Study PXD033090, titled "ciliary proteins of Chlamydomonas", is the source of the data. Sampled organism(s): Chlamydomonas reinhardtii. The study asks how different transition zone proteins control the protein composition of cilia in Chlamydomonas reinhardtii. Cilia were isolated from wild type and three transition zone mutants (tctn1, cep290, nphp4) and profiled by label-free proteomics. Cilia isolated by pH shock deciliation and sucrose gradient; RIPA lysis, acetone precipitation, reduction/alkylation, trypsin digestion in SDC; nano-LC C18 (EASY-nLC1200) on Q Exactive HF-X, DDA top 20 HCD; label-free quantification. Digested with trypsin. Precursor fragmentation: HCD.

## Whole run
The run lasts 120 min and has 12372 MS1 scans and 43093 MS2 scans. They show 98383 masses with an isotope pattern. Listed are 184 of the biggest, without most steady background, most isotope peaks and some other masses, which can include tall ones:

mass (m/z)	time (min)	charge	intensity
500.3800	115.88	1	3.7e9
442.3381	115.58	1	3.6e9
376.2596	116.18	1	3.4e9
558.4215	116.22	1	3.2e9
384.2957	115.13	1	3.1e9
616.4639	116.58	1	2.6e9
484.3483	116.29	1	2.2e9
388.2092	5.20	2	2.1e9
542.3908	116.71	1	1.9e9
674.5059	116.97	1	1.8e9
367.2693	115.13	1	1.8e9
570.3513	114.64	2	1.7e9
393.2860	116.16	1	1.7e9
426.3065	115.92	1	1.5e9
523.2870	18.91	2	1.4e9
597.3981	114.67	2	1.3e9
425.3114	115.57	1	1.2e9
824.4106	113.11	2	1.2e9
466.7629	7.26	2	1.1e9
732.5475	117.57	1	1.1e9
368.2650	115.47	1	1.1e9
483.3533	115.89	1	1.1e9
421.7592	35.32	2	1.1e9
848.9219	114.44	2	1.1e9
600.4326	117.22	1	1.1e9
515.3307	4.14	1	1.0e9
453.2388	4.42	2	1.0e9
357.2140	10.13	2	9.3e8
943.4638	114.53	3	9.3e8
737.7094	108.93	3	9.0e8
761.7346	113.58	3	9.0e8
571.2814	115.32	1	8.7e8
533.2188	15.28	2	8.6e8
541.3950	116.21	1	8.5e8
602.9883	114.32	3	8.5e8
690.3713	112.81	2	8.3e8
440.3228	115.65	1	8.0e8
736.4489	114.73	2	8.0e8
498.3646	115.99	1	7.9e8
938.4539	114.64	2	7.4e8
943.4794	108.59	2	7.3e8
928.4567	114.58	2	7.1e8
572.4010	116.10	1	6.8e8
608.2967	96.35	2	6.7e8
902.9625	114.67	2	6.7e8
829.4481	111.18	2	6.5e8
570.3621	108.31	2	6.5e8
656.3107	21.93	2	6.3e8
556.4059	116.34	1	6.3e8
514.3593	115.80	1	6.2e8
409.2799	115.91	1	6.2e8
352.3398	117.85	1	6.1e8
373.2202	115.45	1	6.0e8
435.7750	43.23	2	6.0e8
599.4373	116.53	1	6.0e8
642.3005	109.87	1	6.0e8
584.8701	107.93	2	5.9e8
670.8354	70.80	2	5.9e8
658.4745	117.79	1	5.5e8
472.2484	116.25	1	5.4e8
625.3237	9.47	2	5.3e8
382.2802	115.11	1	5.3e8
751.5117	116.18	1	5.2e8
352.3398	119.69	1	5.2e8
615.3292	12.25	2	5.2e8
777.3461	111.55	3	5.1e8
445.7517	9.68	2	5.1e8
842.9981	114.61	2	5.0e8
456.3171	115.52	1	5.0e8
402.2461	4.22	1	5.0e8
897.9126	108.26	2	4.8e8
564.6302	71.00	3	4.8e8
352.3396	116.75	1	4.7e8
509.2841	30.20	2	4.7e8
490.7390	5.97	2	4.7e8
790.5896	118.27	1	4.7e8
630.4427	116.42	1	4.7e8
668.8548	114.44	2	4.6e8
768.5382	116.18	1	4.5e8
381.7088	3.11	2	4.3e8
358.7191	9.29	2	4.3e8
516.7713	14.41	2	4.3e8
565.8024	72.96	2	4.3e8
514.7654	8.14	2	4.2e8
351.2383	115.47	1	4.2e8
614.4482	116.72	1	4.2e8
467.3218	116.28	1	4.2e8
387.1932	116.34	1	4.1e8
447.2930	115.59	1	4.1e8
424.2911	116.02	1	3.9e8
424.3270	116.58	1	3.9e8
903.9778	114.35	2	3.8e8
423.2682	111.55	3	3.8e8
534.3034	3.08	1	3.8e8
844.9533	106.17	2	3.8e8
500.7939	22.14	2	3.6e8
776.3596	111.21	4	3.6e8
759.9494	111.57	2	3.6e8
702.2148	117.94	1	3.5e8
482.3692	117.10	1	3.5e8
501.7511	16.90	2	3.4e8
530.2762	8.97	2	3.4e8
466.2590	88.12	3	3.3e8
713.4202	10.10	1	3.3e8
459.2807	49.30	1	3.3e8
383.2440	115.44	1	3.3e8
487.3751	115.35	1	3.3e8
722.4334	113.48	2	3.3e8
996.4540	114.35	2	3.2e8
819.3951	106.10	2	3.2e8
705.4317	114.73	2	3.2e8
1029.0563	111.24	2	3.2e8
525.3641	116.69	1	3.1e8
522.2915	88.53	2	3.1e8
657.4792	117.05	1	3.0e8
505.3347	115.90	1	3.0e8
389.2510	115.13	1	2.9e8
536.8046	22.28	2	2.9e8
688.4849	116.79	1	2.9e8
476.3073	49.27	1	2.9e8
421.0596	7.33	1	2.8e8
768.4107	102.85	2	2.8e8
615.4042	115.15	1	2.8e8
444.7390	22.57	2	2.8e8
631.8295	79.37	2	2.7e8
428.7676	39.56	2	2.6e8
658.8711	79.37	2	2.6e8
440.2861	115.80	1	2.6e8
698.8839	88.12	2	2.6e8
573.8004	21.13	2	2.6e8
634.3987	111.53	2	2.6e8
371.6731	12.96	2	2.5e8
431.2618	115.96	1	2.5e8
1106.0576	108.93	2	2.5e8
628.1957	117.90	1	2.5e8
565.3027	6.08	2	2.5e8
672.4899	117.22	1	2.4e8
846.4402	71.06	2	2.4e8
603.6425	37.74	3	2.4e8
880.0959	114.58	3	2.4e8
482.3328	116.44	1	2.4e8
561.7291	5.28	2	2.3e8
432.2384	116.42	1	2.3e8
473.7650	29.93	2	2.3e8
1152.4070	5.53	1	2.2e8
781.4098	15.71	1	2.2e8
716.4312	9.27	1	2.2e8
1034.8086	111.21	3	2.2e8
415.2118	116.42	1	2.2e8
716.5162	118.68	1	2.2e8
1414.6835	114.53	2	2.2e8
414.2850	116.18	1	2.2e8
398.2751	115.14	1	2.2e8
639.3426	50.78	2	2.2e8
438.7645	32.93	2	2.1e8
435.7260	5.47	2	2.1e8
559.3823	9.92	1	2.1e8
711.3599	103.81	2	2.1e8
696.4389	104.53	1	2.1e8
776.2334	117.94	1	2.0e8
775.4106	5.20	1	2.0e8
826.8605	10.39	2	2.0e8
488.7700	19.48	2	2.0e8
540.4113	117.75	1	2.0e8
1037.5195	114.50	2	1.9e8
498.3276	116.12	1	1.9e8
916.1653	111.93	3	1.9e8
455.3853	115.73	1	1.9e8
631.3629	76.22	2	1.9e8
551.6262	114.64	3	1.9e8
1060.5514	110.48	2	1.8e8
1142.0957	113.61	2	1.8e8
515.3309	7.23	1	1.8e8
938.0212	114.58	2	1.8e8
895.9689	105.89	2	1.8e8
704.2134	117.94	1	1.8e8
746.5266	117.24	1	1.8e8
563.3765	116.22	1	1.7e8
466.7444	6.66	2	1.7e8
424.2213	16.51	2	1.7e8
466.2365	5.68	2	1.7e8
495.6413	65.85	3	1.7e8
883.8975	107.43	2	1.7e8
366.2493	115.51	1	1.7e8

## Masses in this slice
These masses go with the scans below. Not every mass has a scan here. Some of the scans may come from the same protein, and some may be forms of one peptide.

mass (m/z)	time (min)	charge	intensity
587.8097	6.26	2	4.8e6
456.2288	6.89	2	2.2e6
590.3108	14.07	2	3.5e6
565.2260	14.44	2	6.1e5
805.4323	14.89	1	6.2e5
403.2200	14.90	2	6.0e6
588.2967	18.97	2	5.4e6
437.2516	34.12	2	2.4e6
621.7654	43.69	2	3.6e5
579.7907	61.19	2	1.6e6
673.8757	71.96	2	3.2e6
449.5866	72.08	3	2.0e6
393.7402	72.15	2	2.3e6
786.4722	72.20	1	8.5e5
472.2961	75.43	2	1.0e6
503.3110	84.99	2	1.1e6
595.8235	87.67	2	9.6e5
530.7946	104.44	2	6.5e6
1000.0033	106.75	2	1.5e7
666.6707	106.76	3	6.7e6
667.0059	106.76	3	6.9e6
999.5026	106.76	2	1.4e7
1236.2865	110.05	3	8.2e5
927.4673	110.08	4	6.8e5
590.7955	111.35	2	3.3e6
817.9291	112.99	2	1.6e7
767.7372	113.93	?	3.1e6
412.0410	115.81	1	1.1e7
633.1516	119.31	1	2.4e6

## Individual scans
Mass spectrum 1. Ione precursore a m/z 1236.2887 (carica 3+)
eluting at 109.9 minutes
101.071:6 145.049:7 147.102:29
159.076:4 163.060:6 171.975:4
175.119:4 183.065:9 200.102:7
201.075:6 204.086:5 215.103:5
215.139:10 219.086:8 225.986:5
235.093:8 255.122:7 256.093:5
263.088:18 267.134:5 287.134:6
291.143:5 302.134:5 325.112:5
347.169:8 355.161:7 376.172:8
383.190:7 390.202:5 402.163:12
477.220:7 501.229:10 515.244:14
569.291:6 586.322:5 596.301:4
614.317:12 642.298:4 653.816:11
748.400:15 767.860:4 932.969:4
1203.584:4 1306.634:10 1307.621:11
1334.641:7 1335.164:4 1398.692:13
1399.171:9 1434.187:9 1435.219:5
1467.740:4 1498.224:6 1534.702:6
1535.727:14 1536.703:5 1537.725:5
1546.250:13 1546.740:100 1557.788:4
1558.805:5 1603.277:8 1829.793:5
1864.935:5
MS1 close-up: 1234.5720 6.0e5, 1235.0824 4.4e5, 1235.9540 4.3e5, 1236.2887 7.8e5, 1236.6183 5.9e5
Putative IDs:
1. VDSAQLPGAAGASN(deam)ARPPTAAGPIPMPASSTDSSALSQR with an M+1 precursor (prob. 0.90)
Peak annotations: immonium Q at 101.071 | int. SA at 159.076 | y1+ at 175.119 | int. AQ at 200.102 | b2+ at 215.103 | int. SAQ at 287.134 | b3+ at 302.134 | b4-H2O+ at 355.161 | y3+ at 390.202 | int. DSAQ at 402.163 | b5+ at 501.229 | a6+ at 586.322 | b6-H2O+ at 596.301 | b6+ at 614.317 | y13++ at 653.816 | y7+ at 748.400 | y15++ at 767.860 | y13+ at 1306.634 | y27++ at 1334.641 | y29++ at 1398.692 | y30++ at 1434.187 | b16+ at 1467.740 | y32++ at 1498.224 | y15+ at 1534.702 | y33-H2O++ at 1537.725 | y33++ at 1546.740 | y34++ at 1603.277

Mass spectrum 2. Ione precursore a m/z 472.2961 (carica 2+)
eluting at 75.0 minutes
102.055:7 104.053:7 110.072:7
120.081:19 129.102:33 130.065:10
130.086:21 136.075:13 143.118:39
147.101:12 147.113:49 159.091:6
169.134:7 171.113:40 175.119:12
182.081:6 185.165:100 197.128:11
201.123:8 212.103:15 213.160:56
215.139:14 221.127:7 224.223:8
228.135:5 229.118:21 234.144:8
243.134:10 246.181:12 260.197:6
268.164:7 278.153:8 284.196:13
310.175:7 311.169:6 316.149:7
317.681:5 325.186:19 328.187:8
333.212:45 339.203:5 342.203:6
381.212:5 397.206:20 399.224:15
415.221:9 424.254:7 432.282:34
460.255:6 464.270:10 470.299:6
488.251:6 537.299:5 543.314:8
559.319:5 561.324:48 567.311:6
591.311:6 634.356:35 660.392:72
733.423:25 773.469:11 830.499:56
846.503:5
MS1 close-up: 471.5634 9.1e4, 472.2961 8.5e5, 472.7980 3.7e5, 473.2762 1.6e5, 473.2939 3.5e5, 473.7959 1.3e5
Putative IDs:
1. LGIVEVSVK (prob. 0.99)
Peak annotations: immonium E at 102.055 | y1-H2O+ at 129.102 | y1-NH3+ at 130.086 | a2+ at 143.118 | y1+ at 147.113 | b2+ at 171.113 | int. IV-CO at 185.165 | int. VE-CO at 201.123 | int. IV at 213.160 | int. VE at 229.118 | y2+ at 246.181 | b3+ at 284.196 | int. VEV-H2O at 310.175 | int. EVS at 316.149 | int. VEV at 328.187 | y3+ at 333.212 | int. IVE at 342.203 | int. GIVE at 399.224 | int. VEVS at 415.221 | y4+ at 432.282 | y5-H2O+ at 543.314 | y5+ at 561.324 | y6+ at 660.392 | y7+ at 773.469 | y8+ at 830.499

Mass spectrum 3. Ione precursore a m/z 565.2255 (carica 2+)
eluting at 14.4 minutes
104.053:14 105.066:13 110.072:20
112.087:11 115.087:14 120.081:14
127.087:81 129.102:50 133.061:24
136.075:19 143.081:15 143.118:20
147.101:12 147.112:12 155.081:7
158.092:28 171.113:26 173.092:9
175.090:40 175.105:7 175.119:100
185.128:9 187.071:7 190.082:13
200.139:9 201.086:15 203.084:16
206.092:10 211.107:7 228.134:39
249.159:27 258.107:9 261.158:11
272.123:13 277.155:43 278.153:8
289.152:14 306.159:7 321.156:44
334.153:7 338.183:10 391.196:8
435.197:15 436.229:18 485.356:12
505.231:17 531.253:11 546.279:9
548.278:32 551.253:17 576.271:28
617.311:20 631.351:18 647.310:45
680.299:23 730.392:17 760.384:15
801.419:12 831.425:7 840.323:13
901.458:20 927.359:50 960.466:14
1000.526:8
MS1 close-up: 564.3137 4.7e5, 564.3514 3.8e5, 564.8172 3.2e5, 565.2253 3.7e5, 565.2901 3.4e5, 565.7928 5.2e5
Putative IDs:
1. AMSC(cam)EDFNR (prob. 0.99)
Peak annotations: immonium M at 104.053 | immonium R-NH3 at 112.087 | immonium F at 120.081 | y1-NH3+ at 158.092 | a2+ at 175.090 | y1+ at 175.119 | b2+ at 203.084 | y3+ at 436.229 | y4+ at 551.253 | y5+ at 680.299 | y6+ at 840.323 | y7+ at 927.359

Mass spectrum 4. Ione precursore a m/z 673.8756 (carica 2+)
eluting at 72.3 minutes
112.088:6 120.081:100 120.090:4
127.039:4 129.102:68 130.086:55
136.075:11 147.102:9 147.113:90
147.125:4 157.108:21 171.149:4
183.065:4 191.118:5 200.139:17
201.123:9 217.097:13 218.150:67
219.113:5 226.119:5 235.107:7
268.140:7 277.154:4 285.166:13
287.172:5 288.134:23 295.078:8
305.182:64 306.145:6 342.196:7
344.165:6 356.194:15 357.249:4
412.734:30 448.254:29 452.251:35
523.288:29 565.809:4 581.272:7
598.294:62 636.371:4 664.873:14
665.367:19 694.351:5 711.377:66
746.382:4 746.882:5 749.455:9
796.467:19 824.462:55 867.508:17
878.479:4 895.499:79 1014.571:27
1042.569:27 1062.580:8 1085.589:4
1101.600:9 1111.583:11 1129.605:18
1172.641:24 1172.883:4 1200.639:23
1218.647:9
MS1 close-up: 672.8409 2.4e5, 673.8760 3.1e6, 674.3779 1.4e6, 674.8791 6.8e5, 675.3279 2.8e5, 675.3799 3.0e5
Putative IDs:
1. RQPTDLIAFSAK (prob. 0.99)
Peak annotations: immonium R-NH3 at 112.088 | immonium F at 120.081 | y1-H2O+ at 129.102 | y1-NH3+ at 130.086 | y1+ at 147.113 | int. AF-CO at 191.118 | y2-H2O+ at 200.139 | y2-NH3+ at 201.123 | int. FS-H2O at 217.097 | y2+ at 218.150 | int. AF at 219.113 | int. QP at 226.119 | int. FS at 235.107 | b2-NH3+ at 268.140 | b2+ at 285.166 | y3-H2O+ at 287.172 | int. AFS-H2O at 288.134 | y3+ at 305.182 | int. AFS at 306.145 | b6++ at 356.194 | b7++ at 412.734 | b8++ at 448.254 | y4+ at 452.251 | y5+ at 523.288 | b5-NH3+ at 581.272 | b5+ at 598.294 | y6+ at 636.371 | p-H2O++ at 664.873 | p-NH3++ at 665.367 | b6-NH3+ at 694.351 | b6+ at 711.377 | y7+ at 749.455 | a7+ at 796.467 | b7+ at 824.462 | a8+ at 867.508 | b8-NH3+ at 878.479 | b8+ at 895.499 | a9+ at 1014.571 | b9+ at 1042.569 | y10+ at 1062.580 | a10+ at 1101.600 | b10-H2O+ at 1111.583 | b10+ at 1129.605 | a11+ at 1172.641 | b11+ at 1200.639

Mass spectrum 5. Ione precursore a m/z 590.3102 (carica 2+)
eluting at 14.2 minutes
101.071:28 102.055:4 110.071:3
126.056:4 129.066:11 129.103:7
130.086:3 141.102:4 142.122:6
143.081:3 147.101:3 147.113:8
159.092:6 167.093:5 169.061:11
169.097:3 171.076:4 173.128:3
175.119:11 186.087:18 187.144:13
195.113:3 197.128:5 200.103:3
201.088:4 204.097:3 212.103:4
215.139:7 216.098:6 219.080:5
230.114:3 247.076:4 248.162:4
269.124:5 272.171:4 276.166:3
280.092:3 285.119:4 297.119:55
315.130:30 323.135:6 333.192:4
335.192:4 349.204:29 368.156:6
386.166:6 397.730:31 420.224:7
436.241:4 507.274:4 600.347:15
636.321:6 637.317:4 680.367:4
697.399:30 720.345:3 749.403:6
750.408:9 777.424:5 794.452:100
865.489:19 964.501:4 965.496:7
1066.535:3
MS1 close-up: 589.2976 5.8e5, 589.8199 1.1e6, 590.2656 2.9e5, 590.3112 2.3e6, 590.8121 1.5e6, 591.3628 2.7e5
Putative IDs:
1. EGQAPPPNITR (prob. 0.99)
Peak annotations: immonium Q at 101.071 | a1+ at 102.055 | int. AP-CO at 141.102 | b2-H2O+ at 169.061 | int. AP at 169.097 | y1+ at 175.119 | int. GQ at 186.087 | int. IT-CO at 187.144 | int. PP at 195.113 | int. IT-H2O at 197.128 | int. QA at 200.103 | int. PN at 212.103 | int. IT at 215.139 | y2+ at 276.166 | b3-H2O+ at 297.119 | b3+ at 315.130 | y6++ at 349.204 | b4-H2O+ at 368.156 | b4+ at 386.166 | y7++ at 397.730 | y5+ at 600.347 | y6-NH3+ at 680.367 | y6+ at 697.399 | y7-NH3+ at 777.424 | y7+ at 794.452 | y8+ at 865.489

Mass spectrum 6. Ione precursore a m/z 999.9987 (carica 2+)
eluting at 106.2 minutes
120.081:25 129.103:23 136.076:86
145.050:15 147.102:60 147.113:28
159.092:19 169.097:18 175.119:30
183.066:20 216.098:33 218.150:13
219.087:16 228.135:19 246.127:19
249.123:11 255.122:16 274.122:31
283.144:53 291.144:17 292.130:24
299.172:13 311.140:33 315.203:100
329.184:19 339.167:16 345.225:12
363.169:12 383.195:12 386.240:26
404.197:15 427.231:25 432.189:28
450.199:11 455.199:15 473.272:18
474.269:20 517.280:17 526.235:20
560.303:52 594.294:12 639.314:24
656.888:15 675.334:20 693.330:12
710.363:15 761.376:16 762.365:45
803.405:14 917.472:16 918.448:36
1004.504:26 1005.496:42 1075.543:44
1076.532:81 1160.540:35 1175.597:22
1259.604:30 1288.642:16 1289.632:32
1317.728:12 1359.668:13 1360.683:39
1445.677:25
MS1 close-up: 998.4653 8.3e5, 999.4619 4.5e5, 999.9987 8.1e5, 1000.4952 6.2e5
Putative IDs:
1. YFTNLANVASGVSN(deam)SSAPAK (prob. 0.99)
Peak annotations: immonium F at 120.081 | y1-H2O+ at 129.103 | immonium Y at 136.076 | y1+ at 147.113 | int. AP at 169.097 | int. TN at 216.098 | y2+ at 218.150 | int. NL at 228.135 | int. FT at 249.123 | a2+ at 283.144 | int. NLA at 299.172 | b2+ at 311.140 | y3+ at 315.203 | int. TNL at 329.184 | int. FTN at 363.169 | y4+ at 386.240 | y5+ at 473.272 | b4+ at 526.235 | y6+ at 560.303 | b5+ at 639.314 | y7+ at 675.334 | b6-NH3+ at 693.330 | b6+ at 710.363 | y8+ at 762.365 | y10+ at 918.448 | y11+ at 1005.496 | y12+ at 1076.532 | y13+ at 1175.597 | y14+ at 1289.632 | y15+ at 1360.683

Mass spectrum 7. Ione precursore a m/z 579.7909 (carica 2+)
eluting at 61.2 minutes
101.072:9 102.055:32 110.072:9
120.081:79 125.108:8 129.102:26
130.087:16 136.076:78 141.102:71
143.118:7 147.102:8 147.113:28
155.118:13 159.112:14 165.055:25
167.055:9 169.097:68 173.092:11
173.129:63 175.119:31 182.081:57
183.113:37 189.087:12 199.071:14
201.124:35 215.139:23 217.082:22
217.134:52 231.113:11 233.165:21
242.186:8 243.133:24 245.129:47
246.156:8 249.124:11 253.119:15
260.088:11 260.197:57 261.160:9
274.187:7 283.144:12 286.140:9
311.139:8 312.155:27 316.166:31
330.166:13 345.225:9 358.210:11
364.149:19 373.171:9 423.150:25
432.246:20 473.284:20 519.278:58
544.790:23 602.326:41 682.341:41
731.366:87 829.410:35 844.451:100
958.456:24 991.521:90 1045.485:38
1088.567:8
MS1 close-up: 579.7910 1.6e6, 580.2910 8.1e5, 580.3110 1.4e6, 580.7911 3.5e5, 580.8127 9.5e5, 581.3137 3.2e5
Putative IDs:
1. LSEFYSGDIK (prob. 0.99)
Peak annotations: immonium E at 102.055 | immonium F at 120.081 | y1-H2O+ at 129.102 | y1-NH3+ at 130.087 | immonium Y at 136.076 | y1+ at 147.113 | a2+ at 173.129 | b2-H2O+ at 183.113 | b2+ at 201.124 | y2-H2O+ at 242.186 | int. SGD at 260.088 | y2+ at 260.197 | int. GDI at 286.140 | b3-H2O+ at 312.155 | b3+ at 330.166 | int. SEF at 364.149 | int. SGDI at 373.171 | int. YSGD at 423.150 | y4+ at 432.246 | y5+ at 519.278 | y6+ at 682.341 | y7+ at 829.410 | y8+ at 958.456 | y9+ at 1045.485
Probable second peptide in the scan: APFLEEQVAR, charge 2, m/z 580.31; its peaks: b2+ at 169.097 | y1+ at 175.119 | y2+ at 246.156 | b3+ at 316.166 | y3+ at 345.225 | y4+ at 473.284 | y5+ at 602.326 | y6+ at 731.366 | y7+ at 844.451 | y8+ at 991.521

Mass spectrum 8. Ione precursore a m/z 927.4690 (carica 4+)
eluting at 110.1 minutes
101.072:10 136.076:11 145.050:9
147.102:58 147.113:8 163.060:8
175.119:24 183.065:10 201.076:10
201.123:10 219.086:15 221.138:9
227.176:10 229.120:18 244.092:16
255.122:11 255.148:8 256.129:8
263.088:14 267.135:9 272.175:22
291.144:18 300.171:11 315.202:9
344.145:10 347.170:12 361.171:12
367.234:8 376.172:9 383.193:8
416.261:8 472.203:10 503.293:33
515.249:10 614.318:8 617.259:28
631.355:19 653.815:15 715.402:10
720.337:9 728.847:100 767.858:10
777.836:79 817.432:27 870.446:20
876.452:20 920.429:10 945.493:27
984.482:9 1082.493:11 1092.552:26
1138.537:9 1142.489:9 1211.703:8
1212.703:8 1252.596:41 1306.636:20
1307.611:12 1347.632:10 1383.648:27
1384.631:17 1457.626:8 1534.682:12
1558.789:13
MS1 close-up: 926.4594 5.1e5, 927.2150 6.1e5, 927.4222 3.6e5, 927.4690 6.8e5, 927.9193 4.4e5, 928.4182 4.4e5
Putative IDs:
1. VDSAQLPGAAGASNARPPTAAGPIPMPASSTDSSALSQR with an M+2 precursor (prob. 0.60)
2. none of these (prob. 0.40)
Peak annotations: immonium Q at 101.072 | y1+ at 175.119 | y4+ at 503.293 | b6+ at 614.318 | y13++ at 653.815 | y15++ at 767.858 | y11+ at 1138.537 | y13+ at 1306.636

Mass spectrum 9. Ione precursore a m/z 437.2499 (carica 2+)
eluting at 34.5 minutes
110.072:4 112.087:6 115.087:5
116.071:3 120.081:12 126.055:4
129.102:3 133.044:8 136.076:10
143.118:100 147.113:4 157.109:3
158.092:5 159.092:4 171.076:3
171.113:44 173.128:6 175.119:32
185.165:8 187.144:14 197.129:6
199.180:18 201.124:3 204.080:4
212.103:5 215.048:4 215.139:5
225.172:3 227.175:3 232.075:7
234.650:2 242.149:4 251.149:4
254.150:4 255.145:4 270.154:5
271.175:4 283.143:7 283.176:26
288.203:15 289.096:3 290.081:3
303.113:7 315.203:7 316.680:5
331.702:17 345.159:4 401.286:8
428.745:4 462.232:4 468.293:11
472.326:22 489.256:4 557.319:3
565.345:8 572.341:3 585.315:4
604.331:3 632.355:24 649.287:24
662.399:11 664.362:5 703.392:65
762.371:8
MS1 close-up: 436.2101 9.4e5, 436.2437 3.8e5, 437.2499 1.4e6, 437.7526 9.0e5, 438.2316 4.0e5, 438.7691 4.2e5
Putative IDs:
1. AVAC(cam)ALLR (prob. 0.90)
Peak annotations: immonium R-NH3 at 112.087 | immonium C(cam) at 133.044 | a2+ at 143.118 | y1-H2O+ at 157.109 | y1-NH3+ at 158.092 | b2+ at 171.113 | y1+ at 175.119 | int. LL-CO at 199.180 | int. AC(cam)-CO at 204.080 | int. LL at 227.175 | int. AC(cam) at 232.075 | b3+ at 242.149 | y2-NH3+ at 271.175 | y2+ at 288.203 | int. AC(cam)A at 303.113 | y5++ at 316.680 | int. C(cam)AL at 345.159 | y3+ at 401.286 | y4+ at 472.326 | y5+ at 632.355 | y6+ at 703.392

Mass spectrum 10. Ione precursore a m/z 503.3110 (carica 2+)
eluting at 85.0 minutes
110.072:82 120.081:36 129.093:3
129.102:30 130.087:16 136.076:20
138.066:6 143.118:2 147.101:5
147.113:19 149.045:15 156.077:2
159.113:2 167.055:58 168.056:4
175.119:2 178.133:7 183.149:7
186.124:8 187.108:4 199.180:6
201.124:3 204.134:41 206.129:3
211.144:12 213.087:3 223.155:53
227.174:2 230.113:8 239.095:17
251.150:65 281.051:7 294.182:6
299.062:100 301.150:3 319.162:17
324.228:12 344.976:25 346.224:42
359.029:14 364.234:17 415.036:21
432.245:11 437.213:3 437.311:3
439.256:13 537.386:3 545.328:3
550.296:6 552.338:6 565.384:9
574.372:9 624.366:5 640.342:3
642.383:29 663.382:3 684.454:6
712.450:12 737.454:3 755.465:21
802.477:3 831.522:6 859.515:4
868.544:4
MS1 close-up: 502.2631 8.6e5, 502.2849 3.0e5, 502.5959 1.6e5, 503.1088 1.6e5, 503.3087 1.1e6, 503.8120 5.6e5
Putative IDs:
1. HLLPLLDGK (prob. 0.99)
Peak annotations: immonium H at 110.072 | y1-H2O+ at 129.102 | y1-NH3+ at 130.087 | y1+ at 147.113 | int. LP-CO at 183.149 | y2-H2O+ at 186.124 | y2-NH3+ at 187.108 | int. LL-CO at 199.180 | y2+ at 204.134 | int. LP at 211.144 | a2+ at 223.155 | int. LL at 227.174 | b2+ at 251.150 | y3-H2O+ at 301.150 | y3+ at 319.162 | int. LLP at 324.228 | b3-H2O+ at 346.224 | b3+ at 364.234 | y4+ at 432.245 | int. LLPL at 437.311 | int. PLLD at 439.256 | y5+ at 545.328 | b5+ at 574.372 | y6-H2O+ at 624.366 | y6+ at 642.383 | y7-H2O+ at 737.454 | y7+ at 755.465 | b7+ at 802.477 | y8+ at 868.544

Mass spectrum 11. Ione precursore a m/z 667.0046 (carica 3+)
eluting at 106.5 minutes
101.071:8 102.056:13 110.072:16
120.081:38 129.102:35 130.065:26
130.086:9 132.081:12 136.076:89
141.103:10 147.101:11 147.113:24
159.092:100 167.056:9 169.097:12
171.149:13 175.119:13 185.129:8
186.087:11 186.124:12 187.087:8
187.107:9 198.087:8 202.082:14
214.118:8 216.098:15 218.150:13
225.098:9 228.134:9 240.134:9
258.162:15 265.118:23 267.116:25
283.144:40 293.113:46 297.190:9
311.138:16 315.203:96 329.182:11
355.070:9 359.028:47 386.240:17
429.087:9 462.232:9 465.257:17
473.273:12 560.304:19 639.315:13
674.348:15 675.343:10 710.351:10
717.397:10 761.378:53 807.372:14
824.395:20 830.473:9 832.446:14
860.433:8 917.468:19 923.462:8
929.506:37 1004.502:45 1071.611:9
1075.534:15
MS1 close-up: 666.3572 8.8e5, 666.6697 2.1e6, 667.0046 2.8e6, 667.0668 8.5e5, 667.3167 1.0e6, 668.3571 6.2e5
Putative IDs:
1. YFTNLANVASGVSNSSAPAK with an M+1 precursor (prob. 0.99)
Peak annotations: immonium F at 120.081 | y1-H2O+ at 129.102 | y1-NH3+ at 130.086 | immonium Y at 136.076 | int. AP-CO at 141.103 | y1+ at 147.113 | int. AP at 169.097 | int. LA at 185.129 | int. AN at 186.087 | int. NV-CO at 186.124 | int. VS at 187.107 | int. TN-H2O at 198.087 | int. SN at 202.082 | int. NV at 214.118 | int. TN at 216.098 | y2+ at 218.150 | y5-H2O++ at 228.134 | int. APA at 240.134 | a2+ at 283.144 | y3-H2O+ at 297.190 | b2+ at 311.138 | y3+ at 315.203 | int. TNL at 329.182 | y4+ at 386.240 | y5+ at 473.273 | y6+ at 560.304 | b5+ at 639.315 | y7+ at 674.348 | b6+ at 710.351 | y8+ at 761.378 | b7-NH3+ at 807.372 | b7+ at 824.395 | y10+ at 917.468 | b8+ at 923.462 | y11+ at 1004.502 | y12+ at 1075.534

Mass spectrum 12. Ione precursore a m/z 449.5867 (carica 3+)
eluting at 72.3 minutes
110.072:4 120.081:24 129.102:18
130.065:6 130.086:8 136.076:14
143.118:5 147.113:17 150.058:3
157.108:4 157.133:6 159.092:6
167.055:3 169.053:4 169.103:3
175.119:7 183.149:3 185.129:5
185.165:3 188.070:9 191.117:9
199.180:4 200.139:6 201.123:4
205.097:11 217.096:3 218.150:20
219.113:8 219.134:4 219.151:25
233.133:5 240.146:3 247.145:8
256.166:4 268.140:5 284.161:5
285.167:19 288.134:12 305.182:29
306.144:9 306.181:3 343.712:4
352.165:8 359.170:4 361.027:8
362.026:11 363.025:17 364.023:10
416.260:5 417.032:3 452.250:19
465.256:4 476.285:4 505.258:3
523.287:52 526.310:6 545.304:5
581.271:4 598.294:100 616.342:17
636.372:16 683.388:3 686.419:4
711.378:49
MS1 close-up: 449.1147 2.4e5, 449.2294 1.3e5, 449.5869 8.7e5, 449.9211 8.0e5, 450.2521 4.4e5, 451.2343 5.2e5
Same neutral mass as scan 4, at another charge and at about the same time. Shared peaks include scan 4's b5+, b6+, y1+, y2+, y3+, y4+, y5+ and y6+.
Putative IDs:
1. RQPTDLIAFSAK (prob. 0.99)
Peak annotations: immonium F at 120.081 | y1-H2O+ at 129.102 | y1-NH3+ at 130.086 | y1+ at 147.113 | int. IA-CO at 157.133 | int. IA at 185.129 | int. AF-CO at 191.117 | y2-H2O+ at 200.139 | y2-NH3+ at 201.123 | y2+ at 218.150 | int. AF at 219.113 | b4-H2O++ at 233.133 | b2-NH3+ at 268.140 | b2+ at 285.167 | int. AFS-H2O at 288.134 | y3+ at 305.182 | int. AFS at 306.144 | y4+ at 452.250 | b4-H2O+ at 465.256 | y5+ at 523.287 | b5-NH3+ at 581.271 | b5+ at 598.294 | y6+ at 636.372 | b6+ at 711.378

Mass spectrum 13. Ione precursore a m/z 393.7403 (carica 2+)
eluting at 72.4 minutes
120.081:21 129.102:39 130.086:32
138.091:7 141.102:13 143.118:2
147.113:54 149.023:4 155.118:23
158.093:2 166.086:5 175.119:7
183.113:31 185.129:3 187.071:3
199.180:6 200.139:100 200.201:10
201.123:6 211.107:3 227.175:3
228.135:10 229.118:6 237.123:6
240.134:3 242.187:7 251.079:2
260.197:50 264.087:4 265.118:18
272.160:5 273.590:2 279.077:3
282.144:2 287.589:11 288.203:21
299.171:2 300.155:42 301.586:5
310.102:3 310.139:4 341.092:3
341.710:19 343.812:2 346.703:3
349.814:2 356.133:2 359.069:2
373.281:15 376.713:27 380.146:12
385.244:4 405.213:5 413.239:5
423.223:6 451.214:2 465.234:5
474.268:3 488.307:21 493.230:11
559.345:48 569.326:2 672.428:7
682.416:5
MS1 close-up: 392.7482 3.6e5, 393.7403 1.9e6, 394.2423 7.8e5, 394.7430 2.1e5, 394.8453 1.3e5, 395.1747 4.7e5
Putative IDs:
1. NLADILK (prob. 0.99)
Peak annotations: y1-H2O+ at 129.102 | y1-NH3+ at 130.086 | y1+ at 147.113 | int. LA at 185.129 | int. AD at 187.071 | int. IL-CO at 199.180 | a2+ at 200.139 | int. DI-CO at 201.123 | b2-NH3+ at 211.107 | int. IL at 227.175 | b2+ at 228.135 | int. DI at 229.118 | y2-H2O+ at 242.187 | y2+ at 260.197 | b3-NH3+ at 282.144 | b3+ at 299.171 | int. LAD at 300.155 | y3+ at 373.281 | int. LADI at 413.239 | y4+ at 488.307 | y5+ at 559.345 | y6+ at 672.428

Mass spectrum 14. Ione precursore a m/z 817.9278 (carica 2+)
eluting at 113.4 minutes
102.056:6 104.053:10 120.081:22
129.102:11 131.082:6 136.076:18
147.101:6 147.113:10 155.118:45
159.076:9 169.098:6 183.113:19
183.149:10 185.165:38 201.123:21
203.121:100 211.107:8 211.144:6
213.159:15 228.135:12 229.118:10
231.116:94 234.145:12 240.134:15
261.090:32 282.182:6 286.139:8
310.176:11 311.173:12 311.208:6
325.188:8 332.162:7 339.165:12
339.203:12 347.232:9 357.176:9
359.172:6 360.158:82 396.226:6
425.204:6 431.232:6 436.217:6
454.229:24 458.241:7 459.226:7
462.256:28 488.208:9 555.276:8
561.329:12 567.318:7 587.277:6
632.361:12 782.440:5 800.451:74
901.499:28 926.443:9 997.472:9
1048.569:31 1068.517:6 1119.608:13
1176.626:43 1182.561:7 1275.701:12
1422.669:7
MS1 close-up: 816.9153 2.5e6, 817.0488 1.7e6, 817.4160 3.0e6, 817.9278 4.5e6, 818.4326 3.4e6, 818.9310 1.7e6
Putative IDs:
1. VMEVGAFTPAAVDLSK (prob. 0.99)
Peak annotations: immonium E at 102.056 | immonium M at 104.053 | immonium F at 120.081 | y1-H2O+ at 129.102 | y1+ at 147.113 | int. PA at 169.098 | int. LS-H2O at 183.113 | int. LS at 201.123 | a2+ at 203.121 | int. EV-H2O at 211.107 | int. VGA at 228.135 | int. EV at 229.118 | b2+ at 231.116 | y2+ at 234.145 | int. PAA at 240.134 | int. ME at 261.090 | int. EVG at 286.139 | a3+ at 332.162 | int. PAAV at 339.203 | y3+ at 347.232 | int. EVGA at 357.176 | b3+ at 360.158 | a4+ at 431.232 | int. PAAVD at 454.229 | b4+ at 459.226 | y4+ at 462.256 | y5+ at 561.329 | int. PAAVDL at 567.318 | y6+ at 632.361 | y8-H2O+ at 782.440 | y8+ at 800.451 | y9+ at 901.499 | y10+ at 1048.569 | y11+ at 1119.608 | y12+ at 1176.626 | y13+ at 1275.701

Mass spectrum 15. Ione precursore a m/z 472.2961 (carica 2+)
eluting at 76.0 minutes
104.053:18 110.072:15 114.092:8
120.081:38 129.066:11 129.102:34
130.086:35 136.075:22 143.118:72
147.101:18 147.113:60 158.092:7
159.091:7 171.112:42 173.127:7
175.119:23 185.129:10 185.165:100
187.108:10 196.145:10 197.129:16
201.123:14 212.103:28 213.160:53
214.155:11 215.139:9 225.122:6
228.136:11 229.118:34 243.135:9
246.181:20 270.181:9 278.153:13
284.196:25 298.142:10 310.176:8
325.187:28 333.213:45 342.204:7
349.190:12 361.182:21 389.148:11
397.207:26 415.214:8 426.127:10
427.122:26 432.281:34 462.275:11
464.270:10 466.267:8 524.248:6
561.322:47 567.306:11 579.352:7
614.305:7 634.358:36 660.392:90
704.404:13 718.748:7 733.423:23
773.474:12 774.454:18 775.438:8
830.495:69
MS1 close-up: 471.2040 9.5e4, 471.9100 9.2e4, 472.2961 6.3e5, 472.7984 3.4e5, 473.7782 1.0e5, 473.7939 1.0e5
The same precursor as scan 2. Shared peaks include that scan's y1+, y2+, y3+, y4+, y5+, y6+, y7+ and y8+.
Putative IDs:
1. LGIVEVSVK (prob. 0.99)
Peak annotations: y1-H2O+ at 129.102 | y1-NH3+ at 130.086 | a2+ at 143.118 | y1+ at 147.113 | b2+ at 171.112 | y2+ at 246.181 | int. GIV at 270.181 | b3+ at 284.196 | y3+ at 333.213 | int. IVE at 342.204 | y4+ at 432.281 | y5+ at 561.322 | y6+ at 660.392 | y7+ at 773.474 | y8+ at 830.495

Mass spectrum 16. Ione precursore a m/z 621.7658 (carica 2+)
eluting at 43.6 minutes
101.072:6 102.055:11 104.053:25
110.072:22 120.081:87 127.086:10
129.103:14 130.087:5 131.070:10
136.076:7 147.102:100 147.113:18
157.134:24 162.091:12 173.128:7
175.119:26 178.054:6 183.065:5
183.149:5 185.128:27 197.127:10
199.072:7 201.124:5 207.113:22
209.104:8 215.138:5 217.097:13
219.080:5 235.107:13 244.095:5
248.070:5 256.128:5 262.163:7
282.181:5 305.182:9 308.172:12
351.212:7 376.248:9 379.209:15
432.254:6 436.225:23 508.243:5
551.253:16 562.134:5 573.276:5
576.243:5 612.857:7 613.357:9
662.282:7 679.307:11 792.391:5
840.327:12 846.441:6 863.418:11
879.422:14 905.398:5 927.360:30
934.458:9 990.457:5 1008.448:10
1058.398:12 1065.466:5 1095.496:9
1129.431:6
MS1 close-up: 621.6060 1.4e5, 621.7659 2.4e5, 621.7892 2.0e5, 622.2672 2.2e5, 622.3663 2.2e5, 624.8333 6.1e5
Against scan 3, this peptide measures about 113.08 Da heavier. Shared peaks include that scan's y1+, y3+, y4+, y6+ and y7+.
Putative IDs:
1. LAMSC(cam)EDFNR (prob. 0.99)
Peak annotations: immonium E at 102.055 | immonium M at 104.053 | immonium F at 120.081 | a2+ at 157.134 | y1+ at 175.119 | b2+ at 185.128 | y3+ at 436.225 | y4+ at 551.253 | y5-H2O+ at 662.282 | y6+ at 840.327 | y7+ at 927.360 | y8+ at 1058.398 | y9+ at 1129.431

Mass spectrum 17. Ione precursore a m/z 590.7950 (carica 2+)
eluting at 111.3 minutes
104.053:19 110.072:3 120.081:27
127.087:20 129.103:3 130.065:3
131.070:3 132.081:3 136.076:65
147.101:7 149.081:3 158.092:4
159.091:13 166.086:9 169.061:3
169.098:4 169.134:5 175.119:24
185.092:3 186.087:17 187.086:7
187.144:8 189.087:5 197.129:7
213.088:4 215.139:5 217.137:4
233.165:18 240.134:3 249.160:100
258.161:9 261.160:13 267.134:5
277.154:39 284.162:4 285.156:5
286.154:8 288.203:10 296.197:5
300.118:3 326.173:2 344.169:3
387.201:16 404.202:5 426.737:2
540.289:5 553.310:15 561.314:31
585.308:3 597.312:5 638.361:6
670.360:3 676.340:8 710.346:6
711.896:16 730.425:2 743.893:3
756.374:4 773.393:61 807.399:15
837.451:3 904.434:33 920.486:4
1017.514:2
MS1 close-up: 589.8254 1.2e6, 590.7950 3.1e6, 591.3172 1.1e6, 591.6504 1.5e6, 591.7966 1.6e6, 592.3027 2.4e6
Putative IDs:
1. YIMPDSLWR (prob. 0.99)
Peak annotations: immonium M at 104.053 | immonium Y at 136.076 | y1-NH3+ at 158.092 | immonium W at 159.091 | y1+ at 175.119 | int. PD-CO at 185.092 | int. PD at 213.088 | a2+ at 249.160 | b2+ at 277.154 | int. PDS at 300.118 | y2-NH3+ at 344.169 | y6++ at 387.201 | y4+ at 561.314 | y5+ at 676.340 | y6-NH3+ at 756.374 | y6+ at 773.393 | y7+ at 904.434 | y8+ at 1017.514

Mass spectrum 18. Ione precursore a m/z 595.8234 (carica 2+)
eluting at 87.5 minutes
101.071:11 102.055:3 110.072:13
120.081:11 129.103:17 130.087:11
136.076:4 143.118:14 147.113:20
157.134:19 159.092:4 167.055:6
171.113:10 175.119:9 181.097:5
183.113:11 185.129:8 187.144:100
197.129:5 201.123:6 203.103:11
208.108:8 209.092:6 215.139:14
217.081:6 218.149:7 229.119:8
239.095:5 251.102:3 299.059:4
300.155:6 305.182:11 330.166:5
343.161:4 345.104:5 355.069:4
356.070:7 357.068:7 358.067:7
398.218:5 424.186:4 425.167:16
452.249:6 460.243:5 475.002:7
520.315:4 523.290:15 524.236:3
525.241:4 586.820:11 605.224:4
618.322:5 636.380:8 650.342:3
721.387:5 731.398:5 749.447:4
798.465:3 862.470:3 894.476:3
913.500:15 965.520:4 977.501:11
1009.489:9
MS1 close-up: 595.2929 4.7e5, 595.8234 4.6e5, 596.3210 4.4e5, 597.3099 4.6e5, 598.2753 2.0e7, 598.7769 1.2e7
Against scan 4, the neutral mass is about 156.10 Da lighter. Recurring here: that scan's y1+, y2+, y3+, y4+, y5+, y6+ and y7+.
Putative IDs:
1. QPTDLIAFSAK (prob. 0.99)
Peak annotations: a1+ at 101.071 | immonium F at 120.081 | y1-H2O+ at 129.103 | y1-NH3+ at 130.087 | y1+ at 147.113 | y2-NH3+ at 201.123 | b2-H2O+ at 208.108 | b2-NH3+ at 209.092 | y2+ at 218.149 | y3+ at 305.182 | int. TDL at 330.166 | b4-H2O+ at 424.186 | b4-NH3+ at 425.167 | y4+ at 452.249 | y5+ at 523.290 | p-H2O++ at 586.820 | y6+ at 636.380 | b6-H2O+ at 650.342 | b7-H2O+ at 721.387 | y7+ at 749.447 | y9+ at 965.520

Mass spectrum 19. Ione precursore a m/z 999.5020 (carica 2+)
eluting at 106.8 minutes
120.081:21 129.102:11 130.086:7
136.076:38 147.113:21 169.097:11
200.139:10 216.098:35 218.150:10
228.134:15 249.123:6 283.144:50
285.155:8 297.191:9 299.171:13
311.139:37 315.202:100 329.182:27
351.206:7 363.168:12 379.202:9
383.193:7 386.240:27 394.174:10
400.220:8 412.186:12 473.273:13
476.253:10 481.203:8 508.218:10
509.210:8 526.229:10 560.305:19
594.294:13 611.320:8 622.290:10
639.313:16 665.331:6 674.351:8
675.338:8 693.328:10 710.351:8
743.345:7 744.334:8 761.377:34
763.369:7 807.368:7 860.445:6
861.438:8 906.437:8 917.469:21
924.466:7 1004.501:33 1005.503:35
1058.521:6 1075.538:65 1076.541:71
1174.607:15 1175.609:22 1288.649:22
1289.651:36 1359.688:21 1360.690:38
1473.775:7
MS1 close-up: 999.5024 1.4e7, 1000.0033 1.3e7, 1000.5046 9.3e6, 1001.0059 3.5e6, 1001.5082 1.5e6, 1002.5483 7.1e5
Relative to scan 6, the neutral mass is about 0.99 Da lighter. Recurring here: that scan's b5+, b6+, y1+, y2+, y3+, y4+, y5+ and y6+. Moved by the same mass: scan 6's y7+ to 674.351, y8+ to 761.377, y10+ to 917.469, y11+ to 1004.501, y12+ to 1075.538.
Putative IDs:
1. YFTNLANVASGVSNSSAPAK (prob. 0.99)
Peak annotations: immonium F at 120.081 | y1-H2O+ at 129.102 | y1-NH3+ at 130.086 | immonium Y at 136.076 | y1+ at 147.113 | int. AP at 169.097 | y2-H2O+ at 200.139 | int. TN at 216.098 | y2+ at 218.150 | int. NL at 228.134 | int. FT at 249.123 | a2+ at 283.144 | int. ANV at 285.155 | y3-H2O+ at 297.191 | int. NLA at 299.171 | b2+ at 311.139 | y3+ at 315.202 | int. TNL at 329.182 | int. FTN at 363.168 | y4+ at 386.240 | b3-H2O+ at 394.174 | int. TNLA at 400.220 | b3+ at 412.186 | y5+ at 473.273 | int. FTNL at 476.253 | b4-H2O+ at 508.218 | b4+ at 526.229 | y6+ at 560.305 | a5+ at 611.320 | b5-NH3+ at 622.290 | b5+ at 639.313 | y7+ at 674.351 | b6-NH3+ at 693.328 | b6+ at 710.351 | y8+ at 761.377 | b7-NH3+ at 807.368 | y9+ at 860.445 | b8-NH3+ at 906.437 | y10+ at 917.469 | y11+ at 1004.501 | y11+ iso1 at 1005.503 | y12+ at 1075.538 | y12+ iso1 at 1076.541 | y13+ at 1174.607 | y13+ iso1 at 1175.609 | y14+ at 1288.649 | y15+ at 1359.688

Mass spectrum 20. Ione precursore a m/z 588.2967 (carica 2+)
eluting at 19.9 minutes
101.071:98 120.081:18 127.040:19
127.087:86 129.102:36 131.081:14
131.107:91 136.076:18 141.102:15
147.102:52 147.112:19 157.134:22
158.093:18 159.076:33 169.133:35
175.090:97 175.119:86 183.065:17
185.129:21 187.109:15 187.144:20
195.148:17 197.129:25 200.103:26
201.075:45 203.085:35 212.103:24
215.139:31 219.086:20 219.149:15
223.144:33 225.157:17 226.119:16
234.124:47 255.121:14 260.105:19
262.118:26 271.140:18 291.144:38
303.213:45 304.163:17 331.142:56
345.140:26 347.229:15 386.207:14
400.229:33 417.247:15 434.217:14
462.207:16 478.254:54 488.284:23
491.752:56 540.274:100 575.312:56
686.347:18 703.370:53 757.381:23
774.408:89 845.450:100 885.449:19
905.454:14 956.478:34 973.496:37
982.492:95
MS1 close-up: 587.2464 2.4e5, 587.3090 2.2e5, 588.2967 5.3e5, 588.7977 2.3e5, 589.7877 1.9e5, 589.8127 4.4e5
Putative IDs:
1. AMQAAQSALER (prob. 0.99)
Peak annotations: immonium Q at 101.071 | y1-NH3+ at 158.093 | a2+ at 175.090 | y1+ at 175.119 | b2+ at 203.085 | int. QAA at 271.140 | y2+ at 304.163 | b3+ at 331.142 | y3+ at 417.247 | y9-H2O++ at 478.254 | y4+ at 488.284 | y5+ at 575.312 | y6-NH3+ at 686.347 | y6+ at 703.370 | y7-NH3+ at 757.381 | y7+ at 774.408 | y8+ at 845.450 | y9-NH3+ at 956.478 | y9+ at 973.496

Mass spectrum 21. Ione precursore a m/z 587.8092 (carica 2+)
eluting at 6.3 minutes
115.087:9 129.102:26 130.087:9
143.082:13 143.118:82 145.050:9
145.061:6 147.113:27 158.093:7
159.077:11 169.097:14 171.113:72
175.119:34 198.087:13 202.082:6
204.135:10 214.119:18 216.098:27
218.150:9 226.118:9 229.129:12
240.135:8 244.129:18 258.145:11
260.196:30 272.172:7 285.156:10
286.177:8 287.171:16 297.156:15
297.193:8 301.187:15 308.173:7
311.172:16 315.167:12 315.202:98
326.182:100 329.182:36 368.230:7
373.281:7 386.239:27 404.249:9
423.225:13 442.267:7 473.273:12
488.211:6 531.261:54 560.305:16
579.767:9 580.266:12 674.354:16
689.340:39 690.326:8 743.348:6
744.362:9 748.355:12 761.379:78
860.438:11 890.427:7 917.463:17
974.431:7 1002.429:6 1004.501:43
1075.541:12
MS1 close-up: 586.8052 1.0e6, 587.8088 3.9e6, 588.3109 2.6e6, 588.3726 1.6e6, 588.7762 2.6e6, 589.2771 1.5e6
Against scan 19, this peptide measures about 823.39 Da lighter. Recurring here: scan 19's y3+, y4+, y5+, y6+, y8+, y10+, y11+ and y12+.
Putative IDs:
1. VASGVSNSSAPAK (prob. 0.99)
Peak annotations: y1-H2O+ at 129.102 | y1-NH3+ at 130.087 | a2+ at 143.118 | int. SG at 145.061 | y1+ at 147.113 | int. AS at 159.077 | int. AP at 169.097 | b2+ at 171.113 | int. ASG-H2O at 198.087 | int. SN at 202.082 | int. ASG at 216.098 | y2+ at 218.150 | int. SGV-H2O at 226.118 | b3-H2O+ at 240.135 | int. SGV at 244.129 | b3+ at 258.145 | a4+ at 287.171 | b4-H2O+ at 297.156 | y3-H2O+ at 297.193 | b4+ at 315.167 | y3+ at 315.202 | y4-H2O+ at 368.230 | y4+ at 386.239 | y5+ at 473.273 | y6+ at 560.305 | y8+ at 761.379 | y10+ at 917.463 | y11+ at 1004.501 | y12+ at 1075.541

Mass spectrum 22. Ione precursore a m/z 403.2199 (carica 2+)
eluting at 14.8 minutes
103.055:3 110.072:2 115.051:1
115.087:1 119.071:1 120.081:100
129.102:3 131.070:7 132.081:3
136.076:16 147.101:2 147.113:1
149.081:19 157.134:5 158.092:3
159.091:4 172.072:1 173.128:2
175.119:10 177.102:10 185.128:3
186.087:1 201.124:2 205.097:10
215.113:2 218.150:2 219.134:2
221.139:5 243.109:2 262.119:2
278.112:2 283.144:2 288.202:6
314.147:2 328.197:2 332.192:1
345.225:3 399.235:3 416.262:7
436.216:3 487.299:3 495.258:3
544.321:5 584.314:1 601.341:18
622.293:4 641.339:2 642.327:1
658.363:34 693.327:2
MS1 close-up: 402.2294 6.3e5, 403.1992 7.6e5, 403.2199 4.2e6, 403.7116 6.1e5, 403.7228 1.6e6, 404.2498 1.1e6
Putative IDs:
1. FGGGAAGLR (prob. 0.99)
Peak annotations: int. GG at 115.051 | immonium F at 120.081 | y1-NH3+ at 158.092 | int. GGG at 172.072 | y1+ at 175.119 | a2+ at 177.102 | int. GGA at 186.087 | b2+ at 205.097 | int. GGGA at 243.109 | b3+ at 262.119 | y2+ at 288.202 | y3-NH3+ at 328.197 | y3+ at 345.225 | y4-NH3+ at 399.235 | y4+ at 416.262 | y5+ at 487.299 | y6+ at 544.321 | y7-NH3+ at 584.314 | y7+ at 601.341 | y8-NH3+ at 641.339 | y8+ at 658.363

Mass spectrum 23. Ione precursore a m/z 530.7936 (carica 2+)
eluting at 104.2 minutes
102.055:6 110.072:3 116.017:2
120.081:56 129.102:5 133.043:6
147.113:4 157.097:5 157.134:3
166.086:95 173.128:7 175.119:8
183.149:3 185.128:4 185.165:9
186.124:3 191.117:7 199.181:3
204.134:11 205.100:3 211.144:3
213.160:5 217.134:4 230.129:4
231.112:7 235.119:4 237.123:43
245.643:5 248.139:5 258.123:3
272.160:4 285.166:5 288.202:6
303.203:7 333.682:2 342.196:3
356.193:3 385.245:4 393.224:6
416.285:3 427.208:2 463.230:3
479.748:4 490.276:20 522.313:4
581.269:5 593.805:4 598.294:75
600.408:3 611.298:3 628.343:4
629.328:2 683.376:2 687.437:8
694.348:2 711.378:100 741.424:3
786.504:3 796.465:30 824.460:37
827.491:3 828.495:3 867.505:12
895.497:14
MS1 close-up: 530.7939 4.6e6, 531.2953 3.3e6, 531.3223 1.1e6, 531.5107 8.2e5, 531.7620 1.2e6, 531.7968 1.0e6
Compared with scan 4, the neutral mass is about 286.16 Da lighter. The peaks in common include scan 4's b2+, b5+, b6+, b6++, b7+ and b8+. Shifted by that mass: scan 4's y4+ to 166.086 (y1+ here), y5+ to 237.123 (y2+ here).
Putative IDs:
1. RQPTDLIAF (prob. 0.98)
Peak annotations: immonium F at 120.081 | int. IA-CO at 157.134 | y1+ at 166.086 | int. IA at 185.128 | y2+ at 237.123 | b2+ at 285.166 | b6++ at 356.193 | b5-NH3+ at 581.269 | b5+ at 598.294 | b6-NH3+ at 694.348 | b6+ at 711.378 | a7+ at 796.465 | b7+ at 824.460 | a8+ at 867.505 | b8+ at 895.497

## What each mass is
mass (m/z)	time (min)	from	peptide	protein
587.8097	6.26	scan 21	VASGVSNSSAPAK	PF25
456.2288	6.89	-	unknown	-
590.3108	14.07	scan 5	EGQAPPPNITR	Uncharacterized protein (A0A2K3CVY4)
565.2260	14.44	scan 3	AMSC(cam)EDFNR	PF25
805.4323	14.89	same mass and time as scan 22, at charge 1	FGGGAAGLR	Uncharacterized protein (A0A2K3DV81)
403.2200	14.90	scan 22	FGGGAAGLR	Uncharacterized protein (A0A2K3DV81)
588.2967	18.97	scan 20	AMQAAQSALER	Uncharacterized protein (A0A2K3DV81)
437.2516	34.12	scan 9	AVAC(cam)ALLR	Uncharacterized protein (A0A2K3CVY4)
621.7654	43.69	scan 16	LAMSC(cam)EDFNR	PF25
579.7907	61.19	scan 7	LSEFYSGDIK	Uncharacterized protein (A0A2K3CVY4)
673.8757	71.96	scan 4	RQPTDLIAFSAK	PF25
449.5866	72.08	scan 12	RQPTDLIAFSAK	PF25
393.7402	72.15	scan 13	NLADILK	PF25
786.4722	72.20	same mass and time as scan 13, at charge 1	NLADILK	PF25
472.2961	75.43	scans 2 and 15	LGIVEVSVK	Uncharacterized protein (A0A2K3CVY4)
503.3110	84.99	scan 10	HLLPLLDGK	Uncharacterized protein (A0A2K3CVY4)
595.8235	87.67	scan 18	QPTDLIAFSAK	PF25
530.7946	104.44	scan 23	RQPTDLIAF	PF25
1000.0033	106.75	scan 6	YFTNLANVASGVSN(deam)SSAPAK	PF25
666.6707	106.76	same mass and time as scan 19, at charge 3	YFTNLANVASGVSNSSAPAK	PF25
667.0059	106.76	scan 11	YFTNLANVASGVSNSSAPAK with an M+1 precursor	PF25
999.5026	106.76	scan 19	YFTNLANVASGVSNSSAPAK	PF25
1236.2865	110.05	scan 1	VDSAQLPGAAGASN(deam)ARPPTAAGPIPMPASSTDSSALSQR with an M+1 precursor	Uncharacterized protein (A0A2K3DV81)
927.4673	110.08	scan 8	VDSAQLPGAAGASNARPPTAAGPIPMPASSTDSSALSQR with an M+2 precursor (uncertain)	Uncharacterized protein (A0A2K3DV81), if the peptide is right
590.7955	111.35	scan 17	YIMPDSLWR	Uncharacterized protein (A0A2K3CVY4)
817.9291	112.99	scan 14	VMEVGAFTPAAVDLSK	PF25
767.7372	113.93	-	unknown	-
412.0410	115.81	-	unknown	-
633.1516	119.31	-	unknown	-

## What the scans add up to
- Scans 1, 20 and 22: 3 peptides of Uncharacterized protein (CHLRE_03g144584v5, A0A2K3DV81). These scans cover residues 11-60 and 175-183 of its 275 residues. Scan 8 may belong here too.
- Scans 2, 5, 7, 9, 10, 15 and 17: 6 peptides of Uncharacterized protein (CHLRE_16g680342v5, A0A2K3CVY4). These scans cover residues 38-47, 53-63, 91-99, 154-161, 309-317 and 491-499 of its 585 residues.
- Scans 3, 4, 6, 11, 12, 13, 14, 16, 18, 19, 21 and 23: 9 peptides of Radial spoke protein 11 (PF25, Q27YU3). These scans cover residues 17-23, 32-63, 102-117 and 123-132 of its 204 residues.